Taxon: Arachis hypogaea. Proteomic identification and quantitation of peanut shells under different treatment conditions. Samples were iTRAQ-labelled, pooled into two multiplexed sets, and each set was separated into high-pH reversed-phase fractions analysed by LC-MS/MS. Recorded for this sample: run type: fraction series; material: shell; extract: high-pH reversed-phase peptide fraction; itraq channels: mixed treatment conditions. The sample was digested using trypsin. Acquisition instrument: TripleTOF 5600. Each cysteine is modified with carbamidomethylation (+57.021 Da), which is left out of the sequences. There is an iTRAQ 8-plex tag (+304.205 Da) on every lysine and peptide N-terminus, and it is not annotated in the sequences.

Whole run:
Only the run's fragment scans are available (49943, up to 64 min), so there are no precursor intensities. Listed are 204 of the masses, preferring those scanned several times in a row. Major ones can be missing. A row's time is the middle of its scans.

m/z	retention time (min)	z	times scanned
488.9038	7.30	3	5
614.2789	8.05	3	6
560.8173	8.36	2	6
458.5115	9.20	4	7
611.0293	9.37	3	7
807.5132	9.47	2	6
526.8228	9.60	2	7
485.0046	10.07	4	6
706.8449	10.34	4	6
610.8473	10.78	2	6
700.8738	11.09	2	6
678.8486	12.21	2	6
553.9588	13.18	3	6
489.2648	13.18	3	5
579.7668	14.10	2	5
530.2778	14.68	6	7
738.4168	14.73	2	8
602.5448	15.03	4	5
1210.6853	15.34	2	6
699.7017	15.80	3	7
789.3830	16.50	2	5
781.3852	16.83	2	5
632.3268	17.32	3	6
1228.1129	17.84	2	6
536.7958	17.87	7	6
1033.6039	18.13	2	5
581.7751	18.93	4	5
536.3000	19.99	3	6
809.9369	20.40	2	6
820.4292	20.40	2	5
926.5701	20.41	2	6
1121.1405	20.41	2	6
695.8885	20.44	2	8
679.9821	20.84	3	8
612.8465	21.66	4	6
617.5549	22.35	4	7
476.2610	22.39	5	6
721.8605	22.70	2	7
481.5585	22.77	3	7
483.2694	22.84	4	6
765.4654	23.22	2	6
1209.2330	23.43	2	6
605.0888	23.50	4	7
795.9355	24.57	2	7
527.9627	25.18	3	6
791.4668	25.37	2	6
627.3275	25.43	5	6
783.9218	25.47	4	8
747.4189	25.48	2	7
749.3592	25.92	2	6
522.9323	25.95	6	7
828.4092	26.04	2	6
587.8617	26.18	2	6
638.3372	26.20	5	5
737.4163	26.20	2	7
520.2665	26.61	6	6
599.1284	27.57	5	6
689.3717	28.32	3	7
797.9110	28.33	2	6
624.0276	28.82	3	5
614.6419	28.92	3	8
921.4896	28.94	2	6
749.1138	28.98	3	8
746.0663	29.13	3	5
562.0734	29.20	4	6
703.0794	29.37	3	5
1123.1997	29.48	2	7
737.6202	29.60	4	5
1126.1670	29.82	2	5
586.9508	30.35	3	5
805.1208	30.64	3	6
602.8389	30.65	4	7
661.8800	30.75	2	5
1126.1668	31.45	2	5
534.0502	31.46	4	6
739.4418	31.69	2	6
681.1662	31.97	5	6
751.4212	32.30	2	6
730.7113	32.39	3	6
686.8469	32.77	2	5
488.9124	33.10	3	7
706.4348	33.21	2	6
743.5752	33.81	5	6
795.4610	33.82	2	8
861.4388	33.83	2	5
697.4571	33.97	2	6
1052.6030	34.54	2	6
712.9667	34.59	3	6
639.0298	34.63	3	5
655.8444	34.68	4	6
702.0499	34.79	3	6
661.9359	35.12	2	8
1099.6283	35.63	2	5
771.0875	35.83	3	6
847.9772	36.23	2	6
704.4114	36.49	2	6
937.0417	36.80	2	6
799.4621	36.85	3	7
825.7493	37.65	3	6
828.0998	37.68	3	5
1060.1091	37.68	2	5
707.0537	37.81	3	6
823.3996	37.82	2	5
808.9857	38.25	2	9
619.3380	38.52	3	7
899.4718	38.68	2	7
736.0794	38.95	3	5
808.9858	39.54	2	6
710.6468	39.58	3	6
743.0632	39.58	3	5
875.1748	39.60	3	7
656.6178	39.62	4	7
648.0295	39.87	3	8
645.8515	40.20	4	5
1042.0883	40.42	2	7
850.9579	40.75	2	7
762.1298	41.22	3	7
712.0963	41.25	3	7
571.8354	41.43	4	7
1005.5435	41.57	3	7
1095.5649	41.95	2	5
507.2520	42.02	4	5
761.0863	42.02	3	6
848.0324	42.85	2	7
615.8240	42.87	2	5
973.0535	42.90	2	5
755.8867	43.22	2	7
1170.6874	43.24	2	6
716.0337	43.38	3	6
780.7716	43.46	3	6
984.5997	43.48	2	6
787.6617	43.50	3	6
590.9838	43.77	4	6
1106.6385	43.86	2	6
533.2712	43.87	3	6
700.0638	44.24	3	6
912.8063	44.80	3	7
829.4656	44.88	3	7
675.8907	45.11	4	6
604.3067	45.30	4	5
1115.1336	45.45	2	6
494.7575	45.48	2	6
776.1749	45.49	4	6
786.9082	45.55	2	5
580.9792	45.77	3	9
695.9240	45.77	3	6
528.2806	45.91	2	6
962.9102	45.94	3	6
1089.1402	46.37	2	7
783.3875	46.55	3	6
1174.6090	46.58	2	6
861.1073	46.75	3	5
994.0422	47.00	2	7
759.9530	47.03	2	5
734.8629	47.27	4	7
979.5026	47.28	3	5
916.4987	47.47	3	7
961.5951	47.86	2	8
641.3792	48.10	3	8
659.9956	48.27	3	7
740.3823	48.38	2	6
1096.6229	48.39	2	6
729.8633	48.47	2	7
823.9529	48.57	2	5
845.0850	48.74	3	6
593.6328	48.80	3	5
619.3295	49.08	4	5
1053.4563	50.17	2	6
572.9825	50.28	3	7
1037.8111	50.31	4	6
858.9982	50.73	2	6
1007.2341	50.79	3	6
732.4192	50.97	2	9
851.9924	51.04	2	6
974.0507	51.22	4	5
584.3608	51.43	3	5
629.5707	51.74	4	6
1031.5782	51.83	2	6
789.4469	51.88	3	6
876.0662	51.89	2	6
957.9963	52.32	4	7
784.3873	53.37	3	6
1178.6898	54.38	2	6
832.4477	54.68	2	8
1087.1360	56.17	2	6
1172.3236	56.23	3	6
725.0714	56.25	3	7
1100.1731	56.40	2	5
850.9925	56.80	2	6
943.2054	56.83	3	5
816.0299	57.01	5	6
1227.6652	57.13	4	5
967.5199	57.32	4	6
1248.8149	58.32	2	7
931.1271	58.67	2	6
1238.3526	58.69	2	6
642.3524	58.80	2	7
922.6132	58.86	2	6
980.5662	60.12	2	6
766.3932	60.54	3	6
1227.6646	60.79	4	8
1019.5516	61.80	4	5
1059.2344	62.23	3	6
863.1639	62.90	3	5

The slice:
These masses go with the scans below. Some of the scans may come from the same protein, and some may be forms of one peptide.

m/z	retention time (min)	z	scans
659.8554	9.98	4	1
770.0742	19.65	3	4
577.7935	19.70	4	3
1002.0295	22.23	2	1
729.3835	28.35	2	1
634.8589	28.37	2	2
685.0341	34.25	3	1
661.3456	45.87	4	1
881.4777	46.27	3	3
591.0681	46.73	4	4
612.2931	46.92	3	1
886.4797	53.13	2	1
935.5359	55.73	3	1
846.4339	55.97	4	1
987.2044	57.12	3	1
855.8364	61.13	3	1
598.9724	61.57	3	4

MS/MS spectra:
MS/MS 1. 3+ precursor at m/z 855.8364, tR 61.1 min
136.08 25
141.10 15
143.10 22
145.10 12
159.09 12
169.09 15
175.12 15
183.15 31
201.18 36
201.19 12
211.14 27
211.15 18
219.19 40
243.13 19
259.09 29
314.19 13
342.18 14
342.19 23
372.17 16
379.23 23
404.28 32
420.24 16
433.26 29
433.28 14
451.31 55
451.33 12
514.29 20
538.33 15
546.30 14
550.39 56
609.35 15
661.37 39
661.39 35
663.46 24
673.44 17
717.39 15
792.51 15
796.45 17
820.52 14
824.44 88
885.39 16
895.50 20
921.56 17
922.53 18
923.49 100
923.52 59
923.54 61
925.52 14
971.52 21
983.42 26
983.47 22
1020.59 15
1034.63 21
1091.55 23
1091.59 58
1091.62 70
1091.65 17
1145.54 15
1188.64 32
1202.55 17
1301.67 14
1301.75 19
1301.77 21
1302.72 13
Fragment ions: 451.31 y1 +K | 550.39 y2 +V | 663.46 y3 +I | 792.51 y4 +E | 921.56 y5 +E | 1034.63 y6 +L | 661.39 b3 +QLD | 824.44 b4 +Y | 923.52 b5 +V | 1020.59 b6 +P | 1091.59 b7 +A | 1188.64 b8 +P | 1301.75 b9 +I | 796.45 a4 | 379.23 internal PAPI | 136.08 Y immonium
Peptide call: QLDYVPAPIMVLEEIVK
Est. probability: 99%

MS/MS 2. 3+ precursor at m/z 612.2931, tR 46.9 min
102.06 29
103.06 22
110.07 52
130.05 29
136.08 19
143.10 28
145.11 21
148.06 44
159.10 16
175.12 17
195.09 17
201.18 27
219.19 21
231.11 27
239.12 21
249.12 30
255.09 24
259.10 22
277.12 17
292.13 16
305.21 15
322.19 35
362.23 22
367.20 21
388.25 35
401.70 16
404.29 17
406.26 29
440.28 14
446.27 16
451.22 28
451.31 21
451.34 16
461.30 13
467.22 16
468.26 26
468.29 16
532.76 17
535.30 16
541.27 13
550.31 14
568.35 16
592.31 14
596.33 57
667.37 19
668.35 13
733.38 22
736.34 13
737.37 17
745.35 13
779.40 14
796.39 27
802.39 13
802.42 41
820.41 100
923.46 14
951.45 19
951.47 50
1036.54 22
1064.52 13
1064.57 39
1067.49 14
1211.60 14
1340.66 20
Fragment ions: 148.06 y1 +E | 596.33 b2 +YQ | 733.38 b3 +H | 367.20 b3^2 | 820.41 b4 +S | 951.47 b5 +M | 1064.57 b6 +L | 1211.60 b7 +F | 1340.66 b8 +E | 130.05 y1-18 | 802.42 b4-18 | 440.28 a1 | 568.35 a2 | 102.06 E immonium | 110.07 H immonium | 136.08 Y immonium | 305.21 cleaved tag
Peptide call: YQHSMLFEFSIE
Est. probability: 99%

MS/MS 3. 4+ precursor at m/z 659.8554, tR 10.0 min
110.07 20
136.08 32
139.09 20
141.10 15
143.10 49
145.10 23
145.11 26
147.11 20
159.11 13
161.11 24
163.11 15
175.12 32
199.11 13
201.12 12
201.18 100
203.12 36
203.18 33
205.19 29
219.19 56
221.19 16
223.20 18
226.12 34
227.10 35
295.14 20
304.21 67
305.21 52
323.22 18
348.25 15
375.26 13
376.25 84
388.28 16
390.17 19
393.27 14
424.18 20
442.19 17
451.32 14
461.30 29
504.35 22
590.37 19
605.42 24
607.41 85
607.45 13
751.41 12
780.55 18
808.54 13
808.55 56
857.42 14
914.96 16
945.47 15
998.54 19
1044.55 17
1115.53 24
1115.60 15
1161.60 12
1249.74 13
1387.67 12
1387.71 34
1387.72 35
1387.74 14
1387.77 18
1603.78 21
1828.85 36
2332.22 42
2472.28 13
Fragment ions: 175.12 y1 +R | 607.41 y2 +K | 304.21 y2^2 | 998.54 y5 +FED | 1161.60 y6 +Y | 1387.72 y8 +PE | 1603.78 y10 +SE | 914.96 y12^2 +PQ | 376.25 b1 +A | 808.55 b2 +K | 1249.74 b6 | 857.42 y11-18^2 | 348.25 a1 | 780.55 a2 | 390.17 internal PEY | 136.08 Y immonium | 305.21 cleaved tag
Peptide call: AKPQSEPEYFEDKR
Est. probability: 99%

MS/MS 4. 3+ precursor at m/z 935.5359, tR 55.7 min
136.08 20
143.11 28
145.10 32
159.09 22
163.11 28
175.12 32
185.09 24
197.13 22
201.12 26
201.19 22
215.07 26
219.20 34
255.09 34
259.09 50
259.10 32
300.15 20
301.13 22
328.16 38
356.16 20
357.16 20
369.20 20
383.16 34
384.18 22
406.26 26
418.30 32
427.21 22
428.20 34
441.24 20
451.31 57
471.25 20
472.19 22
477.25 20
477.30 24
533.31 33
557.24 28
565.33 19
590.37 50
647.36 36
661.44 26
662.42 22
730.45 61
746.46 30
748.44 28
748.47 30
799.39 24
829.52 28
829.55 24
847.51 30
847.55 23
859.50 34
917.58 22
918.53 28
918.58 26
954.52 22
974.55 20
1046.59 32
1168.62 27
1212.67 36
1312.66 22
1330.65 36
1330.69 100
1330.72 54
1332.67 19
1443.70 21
Fragment ions: 175.12 y1 +R | 477.25 y5 | 859.50 y9 | 1330.69 y13 | 406.26 b1 +T | 477.30 b2 +A | 748.44 b5 +LAS | 847.51 b6 +V | 1312.66 y13-18 | 730.45 b5-18 | 829.52 b6-18
Peptide call: TALASVAQTTIIPMQDVLGLGSSAR
Est. probability: 90%

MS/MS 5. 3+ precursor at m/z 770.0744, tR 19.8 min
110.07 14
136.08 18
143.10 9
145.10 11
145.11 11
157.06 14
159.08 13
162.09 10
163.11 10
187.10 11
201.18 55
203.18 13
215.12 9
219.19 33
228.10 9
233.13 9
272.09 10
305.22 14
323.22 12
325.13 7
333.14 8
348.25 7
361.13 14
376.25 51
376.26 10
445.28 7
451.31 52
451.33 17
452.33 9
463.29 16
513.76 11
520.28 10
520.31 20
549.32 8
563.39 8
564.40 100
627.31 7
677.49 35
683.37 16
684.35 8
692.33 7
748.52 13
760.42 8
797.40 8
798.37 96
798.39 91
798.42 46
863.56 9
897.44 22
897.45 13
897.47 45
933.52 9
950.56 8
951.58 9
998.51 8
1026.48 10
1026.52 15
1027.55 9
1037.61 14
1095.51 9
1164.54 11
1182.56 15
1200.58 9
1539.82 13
Fragment ions: 451.31 y1 +K | 564.40 y2 +L | 677.49 y3 +I | 748.52 y4 +A | 863.56 y5 +D | 1037.61 y7 +SS | 376.25 b1 +A | 463.29 b2 +S | 520.31 b3 +G | 683.37 b4 +Y | 798.39 b5 +D | 897.45 b6 +V | 1026.52 b7 +E | 1200.58 b9 +SS | 445.28 b2-18 | 1095.51 b8-18 | 1182.56 b9-18 | 348.25 a1 | 998.51 a7 | 361.13 internal ASSD | 305.22 cleaved tag
Peptide call: ASGYDVESSASSDAILK
Est. probability: 99%

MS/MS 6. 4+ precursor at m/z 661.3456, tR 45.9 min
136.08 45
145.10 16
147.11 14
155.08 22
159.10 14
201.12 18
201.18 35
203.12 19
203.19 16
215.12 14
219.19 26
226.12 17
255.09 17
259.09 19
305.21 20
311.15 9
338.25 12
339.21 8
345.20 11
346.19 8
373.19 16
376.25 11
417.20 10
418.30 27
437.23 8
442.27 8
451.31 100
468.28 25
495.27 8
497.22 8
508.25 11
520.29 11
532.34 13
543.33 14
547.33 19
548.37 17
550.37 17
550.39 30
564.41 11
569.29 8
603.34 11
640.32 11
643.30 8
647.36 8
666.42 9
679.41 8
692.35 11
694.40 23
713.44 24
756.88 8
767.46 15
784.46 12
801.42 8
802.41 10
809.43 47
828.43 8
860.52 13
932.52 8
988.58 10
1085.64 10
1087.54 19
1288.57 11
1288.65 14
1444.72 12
Fragment ions: 451.31 y1 +K | 550.39 y2 +V | 713.44 y3 +Y | 860.52 y4 +F | 988.58 y6 +GA | 1085.64 y7 +P | 543.33 y7^2 | 418.30 b1 +I | 547.33 b2 +E | 694.40 b3 +F | 809.43 b4 +D | 1087.54 b6 +YD | 666.42 a3 | 226.12 internal PGA | 339.21 internal IPGA | 136.08 Y immonium | 305.21 cleaved tag
Peptide call: IEFDYDSNVGIPGAFYVK
Est. probability: 99%

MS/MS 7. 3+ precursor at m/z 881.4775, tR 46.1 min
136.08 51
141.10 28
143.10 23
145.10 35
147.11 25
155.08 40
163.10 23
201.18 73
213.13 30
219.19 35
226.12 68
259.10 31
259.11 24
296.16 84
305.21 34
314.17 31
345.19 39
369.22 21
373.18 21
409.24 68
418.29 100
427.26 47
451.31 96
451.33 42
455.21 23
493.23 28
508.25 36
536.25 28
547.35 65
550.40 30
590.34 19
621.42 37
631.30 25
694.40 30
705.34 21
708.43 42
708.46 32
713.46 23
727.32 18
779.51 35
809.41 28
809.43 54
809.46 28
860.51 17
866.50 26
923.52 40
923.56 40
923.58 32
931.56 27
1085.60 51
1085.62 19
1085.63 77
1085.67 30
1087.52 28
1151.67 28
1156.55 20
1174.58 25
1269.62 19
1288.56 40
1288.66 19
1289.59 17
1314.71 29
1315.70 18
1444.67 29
The same neutral mass as scan 6, in a different charge state and at about the same time. Recurring here: that scan's b1, b3, b4, b6, y1, y4 and y7.
Fragment ions: 451.31 y1 +K | 713.46 y3 +YV | 860.51 y4 +F | 931.56 y5 +A | 1085.63 y7 +PG | 418.29 b1 +I | 547.35 b2 +E | 694.40 b3 +F | 809.43 b4 +D | 1087.52 b6 +YD | 1174.58 b7 +S | 1444.67 b10 +NVG | 1156.55 b7-18 | 226.12 internal PGA | 536.25 internal PGAFY | 136.08 Y immonium | 305.21 cleaved tag
Peptide call: IEFDYDSNVGIPGAFYVK
Est. probability: 99%

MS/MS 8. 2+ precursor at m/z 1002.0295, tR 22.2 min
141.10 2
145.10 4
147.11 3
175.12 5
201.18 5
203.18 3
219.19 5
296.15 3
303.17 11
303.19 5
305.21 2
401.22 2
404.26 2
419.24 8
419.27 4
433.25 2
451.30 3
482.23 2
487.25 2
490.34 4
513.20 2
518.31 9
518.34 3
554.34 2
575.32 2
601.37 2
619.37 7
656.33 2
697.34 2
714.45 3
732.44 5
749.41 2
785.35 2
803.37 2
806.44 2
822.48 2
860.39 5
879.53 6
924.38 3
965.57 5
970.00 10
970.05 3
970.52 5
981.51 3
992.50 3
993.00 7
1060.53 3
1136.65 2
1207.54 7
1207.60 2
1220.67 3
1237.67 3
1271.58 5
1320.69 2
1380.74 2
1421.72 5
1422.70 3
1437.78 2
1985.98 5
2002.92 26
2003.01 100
Fragment ions: 175.12 y1 +R | 303.17 y2 +Q | 924.38 y9 | 1271.58 y12 +FTV | 518.31 b2 +NV | 619.37 b3 +T | 732.44 b4 +I | 879.53 b5 +F | 1136.65 b8 +TVG | 714.45 b4-18 | 1220.67 b9-17 | 993.00 parent-18^2 | 2003.01 parent
Peptide call: NVTIFTVGTGGM(ox)SDQR
Est. probability: 99%

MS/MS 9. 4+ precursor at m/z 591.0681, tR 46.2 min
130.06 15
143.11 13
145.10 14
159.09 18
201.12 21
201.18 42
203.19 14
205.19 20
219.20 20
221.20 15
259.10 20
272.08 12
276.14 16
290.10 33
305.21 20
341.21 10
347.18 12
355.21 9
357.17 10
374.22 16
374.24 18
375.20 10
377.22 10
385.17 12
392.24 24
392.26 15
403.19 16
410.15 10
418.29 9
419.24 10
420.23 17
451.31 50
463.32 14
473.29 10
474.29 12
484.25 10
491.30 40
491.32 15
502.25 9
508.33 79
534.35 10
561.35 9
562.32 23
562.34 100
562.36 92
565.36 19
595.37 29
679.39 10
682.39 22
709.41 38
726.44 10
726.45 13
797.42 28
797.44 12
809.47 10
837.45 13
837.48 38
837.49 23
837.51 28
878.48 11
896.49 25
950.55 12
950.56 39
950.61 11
Fragment ions: 451.31 y1 +K | 508.33 y2 +G | 595.37 y3 +S | 682.39 y4 +S | 797.44 y5 +D | 896.49 y6 +V | 392.24 b1 +S | 491.32 b2 +V | 562.36 b3 +A | 709.41 b4 +F | 837.48 b5 +Q | 950.56 b6 +L | 878.48 y6-18 | 463.32 a2 | 534.35 a3 | 809.47 a5 | 290.10 internal SSD | 305.21 cleaved tag
Peptide call: SVAFQLISSDIVDSSGK
Est. probability: 99%

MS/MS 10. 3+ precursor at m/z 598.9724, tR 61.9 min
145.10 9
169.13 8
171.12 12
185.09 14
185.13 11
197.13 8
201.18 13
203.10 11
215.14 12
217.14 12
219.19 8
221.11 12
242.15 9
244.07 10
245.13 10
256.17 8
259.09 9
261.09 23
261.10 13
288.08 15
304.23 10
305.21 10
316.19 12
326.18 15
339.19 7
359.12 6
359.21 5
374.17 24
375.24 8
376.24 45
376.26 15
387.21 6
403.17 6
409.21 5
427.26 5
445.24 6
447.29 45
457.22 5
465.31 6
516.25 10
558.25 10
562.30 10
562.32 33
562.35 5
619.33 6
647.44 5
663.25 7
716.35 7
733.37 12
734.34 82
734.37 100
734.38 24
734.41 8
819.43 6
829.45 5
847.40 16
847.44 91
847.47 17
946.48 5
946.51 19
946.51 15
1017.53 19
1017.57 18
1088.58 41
Fragment ions: none
Peptide call: unidentified

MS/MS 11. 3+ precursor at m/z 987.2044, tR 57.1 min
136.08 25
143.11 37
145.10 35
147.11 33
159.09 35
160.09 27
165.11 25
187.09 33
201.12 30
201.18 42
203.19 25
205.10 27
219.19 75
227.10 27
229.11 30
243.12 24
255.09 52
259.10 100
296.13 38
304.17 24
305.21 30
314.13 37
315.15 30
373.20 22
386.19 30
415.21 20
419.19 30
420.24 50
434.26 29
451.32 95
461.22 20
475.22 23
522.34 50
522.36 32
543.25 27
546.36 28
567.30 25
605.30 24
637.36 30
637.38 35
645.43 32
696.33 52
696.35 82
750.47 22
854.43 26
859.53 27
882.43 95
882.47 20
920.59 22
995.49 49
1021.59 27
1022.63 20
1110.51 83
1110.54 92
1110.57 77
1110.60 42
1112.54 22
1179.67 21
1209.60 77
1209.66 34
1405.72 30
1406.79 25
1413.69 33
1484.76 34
Fragment ions: 451.32 y1 +K | 522.36 y2 +A | 420.24 b1 +D | 567.30 b2 +F | 696.35 b3 +E | 882.43 b4 +W | 1110.54 b6 +ID | 1209.60 b7 +V | 1413.69 b9 +FG | 1484.76 b10 +A | 296.13 internal PES-18 | 304.17 internal VFG | 314.13 internal PES | 419.19 internal DVFG | 159.09 W immonium
Peptide call: DFEWIDVFGAAPESATGLLNAK
Est. probability: 90%

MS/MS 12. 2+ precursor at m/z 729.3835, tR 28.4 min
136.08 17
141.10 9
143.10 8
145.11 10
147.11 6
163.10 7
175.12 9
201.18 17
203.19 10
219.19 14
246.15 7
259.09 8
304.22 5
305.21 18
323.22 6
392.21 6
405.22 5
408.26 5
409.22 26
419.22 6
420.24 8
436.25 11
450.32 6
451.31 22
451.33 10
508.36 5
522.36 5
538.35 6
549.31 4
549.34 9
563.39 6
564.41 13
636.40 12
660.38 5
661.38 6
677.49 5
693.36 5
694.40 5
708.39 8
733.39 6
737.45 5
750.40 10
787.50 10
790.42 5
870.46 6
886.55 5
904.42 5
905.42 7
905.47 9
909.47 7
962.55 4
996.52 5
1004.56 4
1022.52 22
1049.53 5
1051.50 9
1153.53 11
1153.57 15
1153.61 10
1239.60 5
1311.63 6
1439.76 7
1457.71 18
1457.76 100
Fragment ions: 175.12 y1 +R | 246.15 y2 +A | 409.22 y3 +Y | 1022.52 y9 | 436.25 b1 +M | 549.34 b2 +I | 750.40 b4 +SN | 733.39 b4-17 | 408.26 a1 | 136.08 Y immonium | 305.21 cleaved tag
Peptide call: MISNIADYAR
Est. probability: 99%

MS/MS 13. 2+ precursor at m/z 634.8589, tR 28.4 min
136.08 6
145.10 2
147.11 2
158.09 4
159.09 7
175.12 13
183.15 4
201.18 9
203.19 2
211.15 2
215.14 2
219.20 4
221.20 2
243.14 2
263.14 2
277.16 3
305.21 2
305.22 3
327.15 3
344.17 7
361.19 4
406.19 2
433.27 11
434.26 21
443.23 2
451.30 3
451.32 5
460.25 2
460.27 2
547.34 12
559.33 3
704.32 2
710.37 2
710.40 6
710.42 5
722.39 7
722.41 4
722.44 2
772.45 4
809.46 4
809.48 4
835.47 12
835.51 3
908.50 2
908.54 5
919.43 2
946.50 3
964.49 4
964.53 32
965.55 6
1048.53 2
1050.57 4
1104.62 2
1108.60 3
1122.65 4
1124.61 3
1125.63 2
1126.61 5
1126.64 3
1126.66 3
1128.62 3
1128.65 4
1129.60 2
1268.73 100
Fragment ions: 175.12 y1 +R | 361.19 y2 +W | 460.27 y3 +V | 559.33 y4 +V | 722.41 y5 +Y | 835.47 y6 +I | 434.26 b1 +E | 547.34 b2 +I | 710.40 b3 +Y | 809.48 b4 +V | 908.54 b5 +V | 158.09 y1-17 | 344.17 y2-17 | 443.23 y3-17 | 136.08 Y immonium | 159.09 W immonium
Peptide call: EIYVVWR
Est. probability: 99%

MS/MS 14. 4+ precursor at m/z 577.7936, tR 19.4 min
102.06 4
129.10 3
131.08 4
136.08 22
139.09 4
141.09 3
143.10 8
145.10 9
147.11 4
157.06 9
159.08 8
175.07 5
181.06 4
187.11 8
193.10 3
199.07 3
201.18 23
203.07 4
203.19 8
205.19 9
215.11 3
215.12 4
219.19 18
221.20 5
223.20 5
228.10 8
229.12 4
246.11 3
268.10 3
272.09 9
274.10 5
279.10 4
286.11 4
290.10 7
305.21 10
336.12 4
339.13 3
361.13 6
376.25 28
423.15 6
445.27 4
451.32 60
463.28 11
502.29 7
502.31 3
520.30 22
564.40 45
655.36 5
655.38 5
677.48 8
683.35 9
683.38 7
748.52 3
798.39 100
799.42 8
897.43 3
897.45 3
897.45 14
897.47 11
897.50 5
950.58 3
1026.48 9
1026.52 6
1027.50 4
The same neutral mass as scan 5, in a different charge state and at about the same time. Shared peaks include that scan's b4, b5, b6, b7, y1, y2, y3 and y4.
Fragment ions: 451.32 y1 +K | 564.40 y2 +L | 677.48 y3 +I | 748.52 y4 +A | 950.58 y6 +SD | 376.25 b1 +A | 463.28 b2 +S | 520.30 b3 +G | 683.35 b4 +Y | 798.39 b5 +D | 897.45 b6 +V | 1026.52 b7 +E | 445.27 b2-18 | 502.29 b3-18 | 159.08 internal SA | 274.10 internal SDA | 279.10 internal YD | 361.13 internal ASSD | 423.15 internal SGYD | 136.08 Y immonium | 305.21 cleaved tag
Peptide call: ASGYDVESSASSDAILK
Est. probability: 99%

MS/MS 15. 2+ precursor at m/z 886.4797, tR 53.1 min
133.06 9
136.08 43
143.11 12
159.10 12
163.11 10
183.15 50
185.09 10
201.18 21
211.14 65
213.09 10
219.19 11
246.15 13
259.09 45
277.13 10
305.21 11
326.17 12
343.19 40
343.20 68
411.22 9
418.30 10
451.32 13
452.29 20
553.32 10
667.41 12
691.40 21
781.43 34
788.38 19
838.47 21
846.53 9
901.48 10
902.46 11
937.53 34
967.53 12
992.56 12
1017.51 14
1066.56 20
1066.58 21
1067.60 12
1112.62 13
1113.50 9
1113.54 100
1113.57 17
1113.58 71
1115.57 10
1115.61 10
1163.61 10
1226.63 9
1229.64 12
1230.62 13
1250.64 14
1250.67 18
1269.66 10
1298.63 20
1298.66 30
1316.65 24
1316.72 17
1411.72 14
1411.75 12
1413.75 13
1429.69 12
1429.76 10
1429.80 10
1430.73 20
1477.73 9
Fragment ions: 133.06 y1 +N | 343.20 y3 +PL | 452.29 b1 +F | 553.32 b2 +T | 781.43 b4 +LD | 838.47 b5 +G | 937.53 b6 +V | 1066.58 b7 +E | 1229.64 b8 +Y | 1316.65 b9 +S | 1429.76 b10 +L | 326.17 y3-17 | 1298.66 b9-18 | 1411.75 b10-18 | 136.08 Y immonium
Peptide call: FTLDGVEYSLPLN
Est. probability: 99%

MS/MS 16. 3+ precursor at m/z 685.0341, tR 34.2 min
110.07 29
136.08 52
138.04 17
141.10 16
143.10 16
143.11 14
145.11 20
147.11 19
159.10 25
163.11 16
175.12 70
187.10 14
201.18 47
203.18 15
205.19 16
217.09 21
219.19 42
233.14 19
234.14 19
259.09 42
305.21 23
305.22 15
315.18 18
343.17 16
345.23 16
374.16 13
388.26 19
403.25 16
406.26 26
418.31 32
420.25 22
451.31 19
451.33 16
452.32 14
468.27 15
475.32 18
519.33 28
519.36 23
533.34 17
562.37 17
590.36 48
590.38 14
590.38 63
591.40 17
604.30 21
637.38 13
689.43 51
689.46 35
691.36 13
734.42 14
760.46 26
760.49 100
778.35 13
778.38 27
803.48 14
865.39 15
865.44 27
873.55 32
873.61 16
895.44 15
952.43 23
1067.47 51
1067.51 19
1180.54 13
Fragment ions: 175.12 y1 +R | 604.30 y5 | 778.38 y7 +SS | 865.39 y8 +S | 952.43 y9 +S | 1067.47 y10 +D | 1180.54 y11 +I | 406.26 b1 +T | 590.38 b3 +LA | 689.46 b4 +V | 760.49 b5 +A | 374.16 y3-17
Peptide call: TLAVALIDSSSSNVTDR
Est. probability: 99%

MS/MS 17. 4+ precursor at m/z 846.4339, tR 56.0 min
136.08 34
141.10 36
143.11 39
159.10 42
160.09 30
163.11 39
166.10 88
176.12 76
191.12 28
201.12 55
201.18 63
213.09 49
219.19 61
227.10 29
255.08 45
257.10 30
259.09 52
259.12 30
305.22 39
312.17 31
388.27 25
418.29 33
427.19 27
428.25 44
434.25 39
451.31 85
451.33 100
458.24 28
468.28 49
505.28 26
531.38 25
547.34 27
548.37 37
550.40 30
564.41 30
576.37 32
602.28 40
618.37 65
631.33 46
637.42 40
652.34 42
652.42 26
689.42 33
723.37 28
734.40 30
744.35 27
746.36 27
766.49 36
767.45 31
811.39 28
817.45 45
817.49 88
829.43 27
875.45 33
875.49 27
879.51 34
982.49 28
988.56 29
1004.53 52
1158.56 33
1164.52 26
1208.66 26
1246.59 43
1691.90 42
Fragment ions: none
Peptide call: none found

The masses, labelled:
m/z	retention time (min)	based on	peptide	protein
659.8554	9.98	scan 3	AKPQSEPEYFEDKR	Protein HEAT INTOLERANT 4-like (A0A444ZXA3)
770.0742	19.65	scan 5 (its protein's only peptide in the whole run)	ASGYDVESSASSDAILK	Sulfurtransferase (A0A444Y0H7) (rests on one peptide)
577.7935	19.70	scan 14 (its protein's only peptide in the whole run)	ASGYDVESSASSDAILK	Sulfurtransferase (A0A444Y0H7) (rests on one peptide)
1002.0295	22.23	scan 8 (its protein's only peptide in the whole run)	NVTIFTVGTGGM(ox)SDQR	Single-stranded DNA-binding protein (A0A445ED05) (rests on one peptide)
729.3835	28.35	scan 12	MISNIADYAR	Protein ROOT HAIR DEFECTIVE 3 homolog (A0A444XDZ6)
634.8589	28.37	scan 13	EIYVVWR	Phospholipase A1 (A0A445A4R0)
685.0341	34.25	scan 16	TLAVALIDSSSSNVTDR	Protein ROOT HAIR DEFECTIVE 3 homolog (A0A444XDZ6)
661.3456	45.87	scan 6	IEFDYDSNVGIPGAFYVK	Lipoxygenase (A0A445BNU6)
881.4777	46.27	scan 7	IEFDYDSNVGIPGAFYVK	Lipoxygenase (A0A445BNU6)
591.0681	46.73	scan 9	SVAFQLISSDIVDSSGK	Lipoxygenase (A0A445BNU6)
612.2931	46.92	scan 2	YQHSMLFEFSIE	Aldose 1-epimerase (A0A445D1Z9)
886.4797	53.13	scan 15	FTLDGVEYSLPLN	Aldose 1-epimerase (A0A445D1Z9)
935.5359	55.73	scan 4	TALASVAQTTIIPMQDVLGLGSSAR	4-alpha-glucanotransferase (A0A445B5M7)
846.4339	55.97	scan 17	no label	-
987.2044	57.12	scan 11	DFEWIDVFGAAPESATGLLNAK	Phospholipase A1 (A0A445A4R0)
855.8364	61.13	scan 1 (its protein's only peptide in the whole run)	QLDYVPAPIMVLEEIVK	(S)-2-hydroxy-acid oxidase (A0A444WWT7) (rests on one peptide)
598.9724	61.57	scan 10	no label	-

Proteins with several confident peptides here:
- Scans 2 and 15: 2 peptides of Aldose 1-epimerase (Ahy_A05g022821, A0A445D1Z9). These scans cover residues 78-90 and 328-339 of its 339 residues.
- Scans 6, 7 and 9: 2 peptides of Lipoxygenase (Ahy_A09g046047, A0A445BNU6). These scans cover residues 53-69 and 97-114 of its 855 residues.
- Scans 11 and 13: 2 peptides of Phospholipase A1 (Ahy_B03g066632, A0A445A4R0). These scans cover residues 132-138 and 143-164 of its 419 residues.
- Scans 12 and 16: 2 peptides of Protein ROOT HAIR DEFECTIVE 3 homolog (Ahy_B09g095199, A0A444XDZ6). These scans cover residues 518-527 and 604-620 of its 812 residues.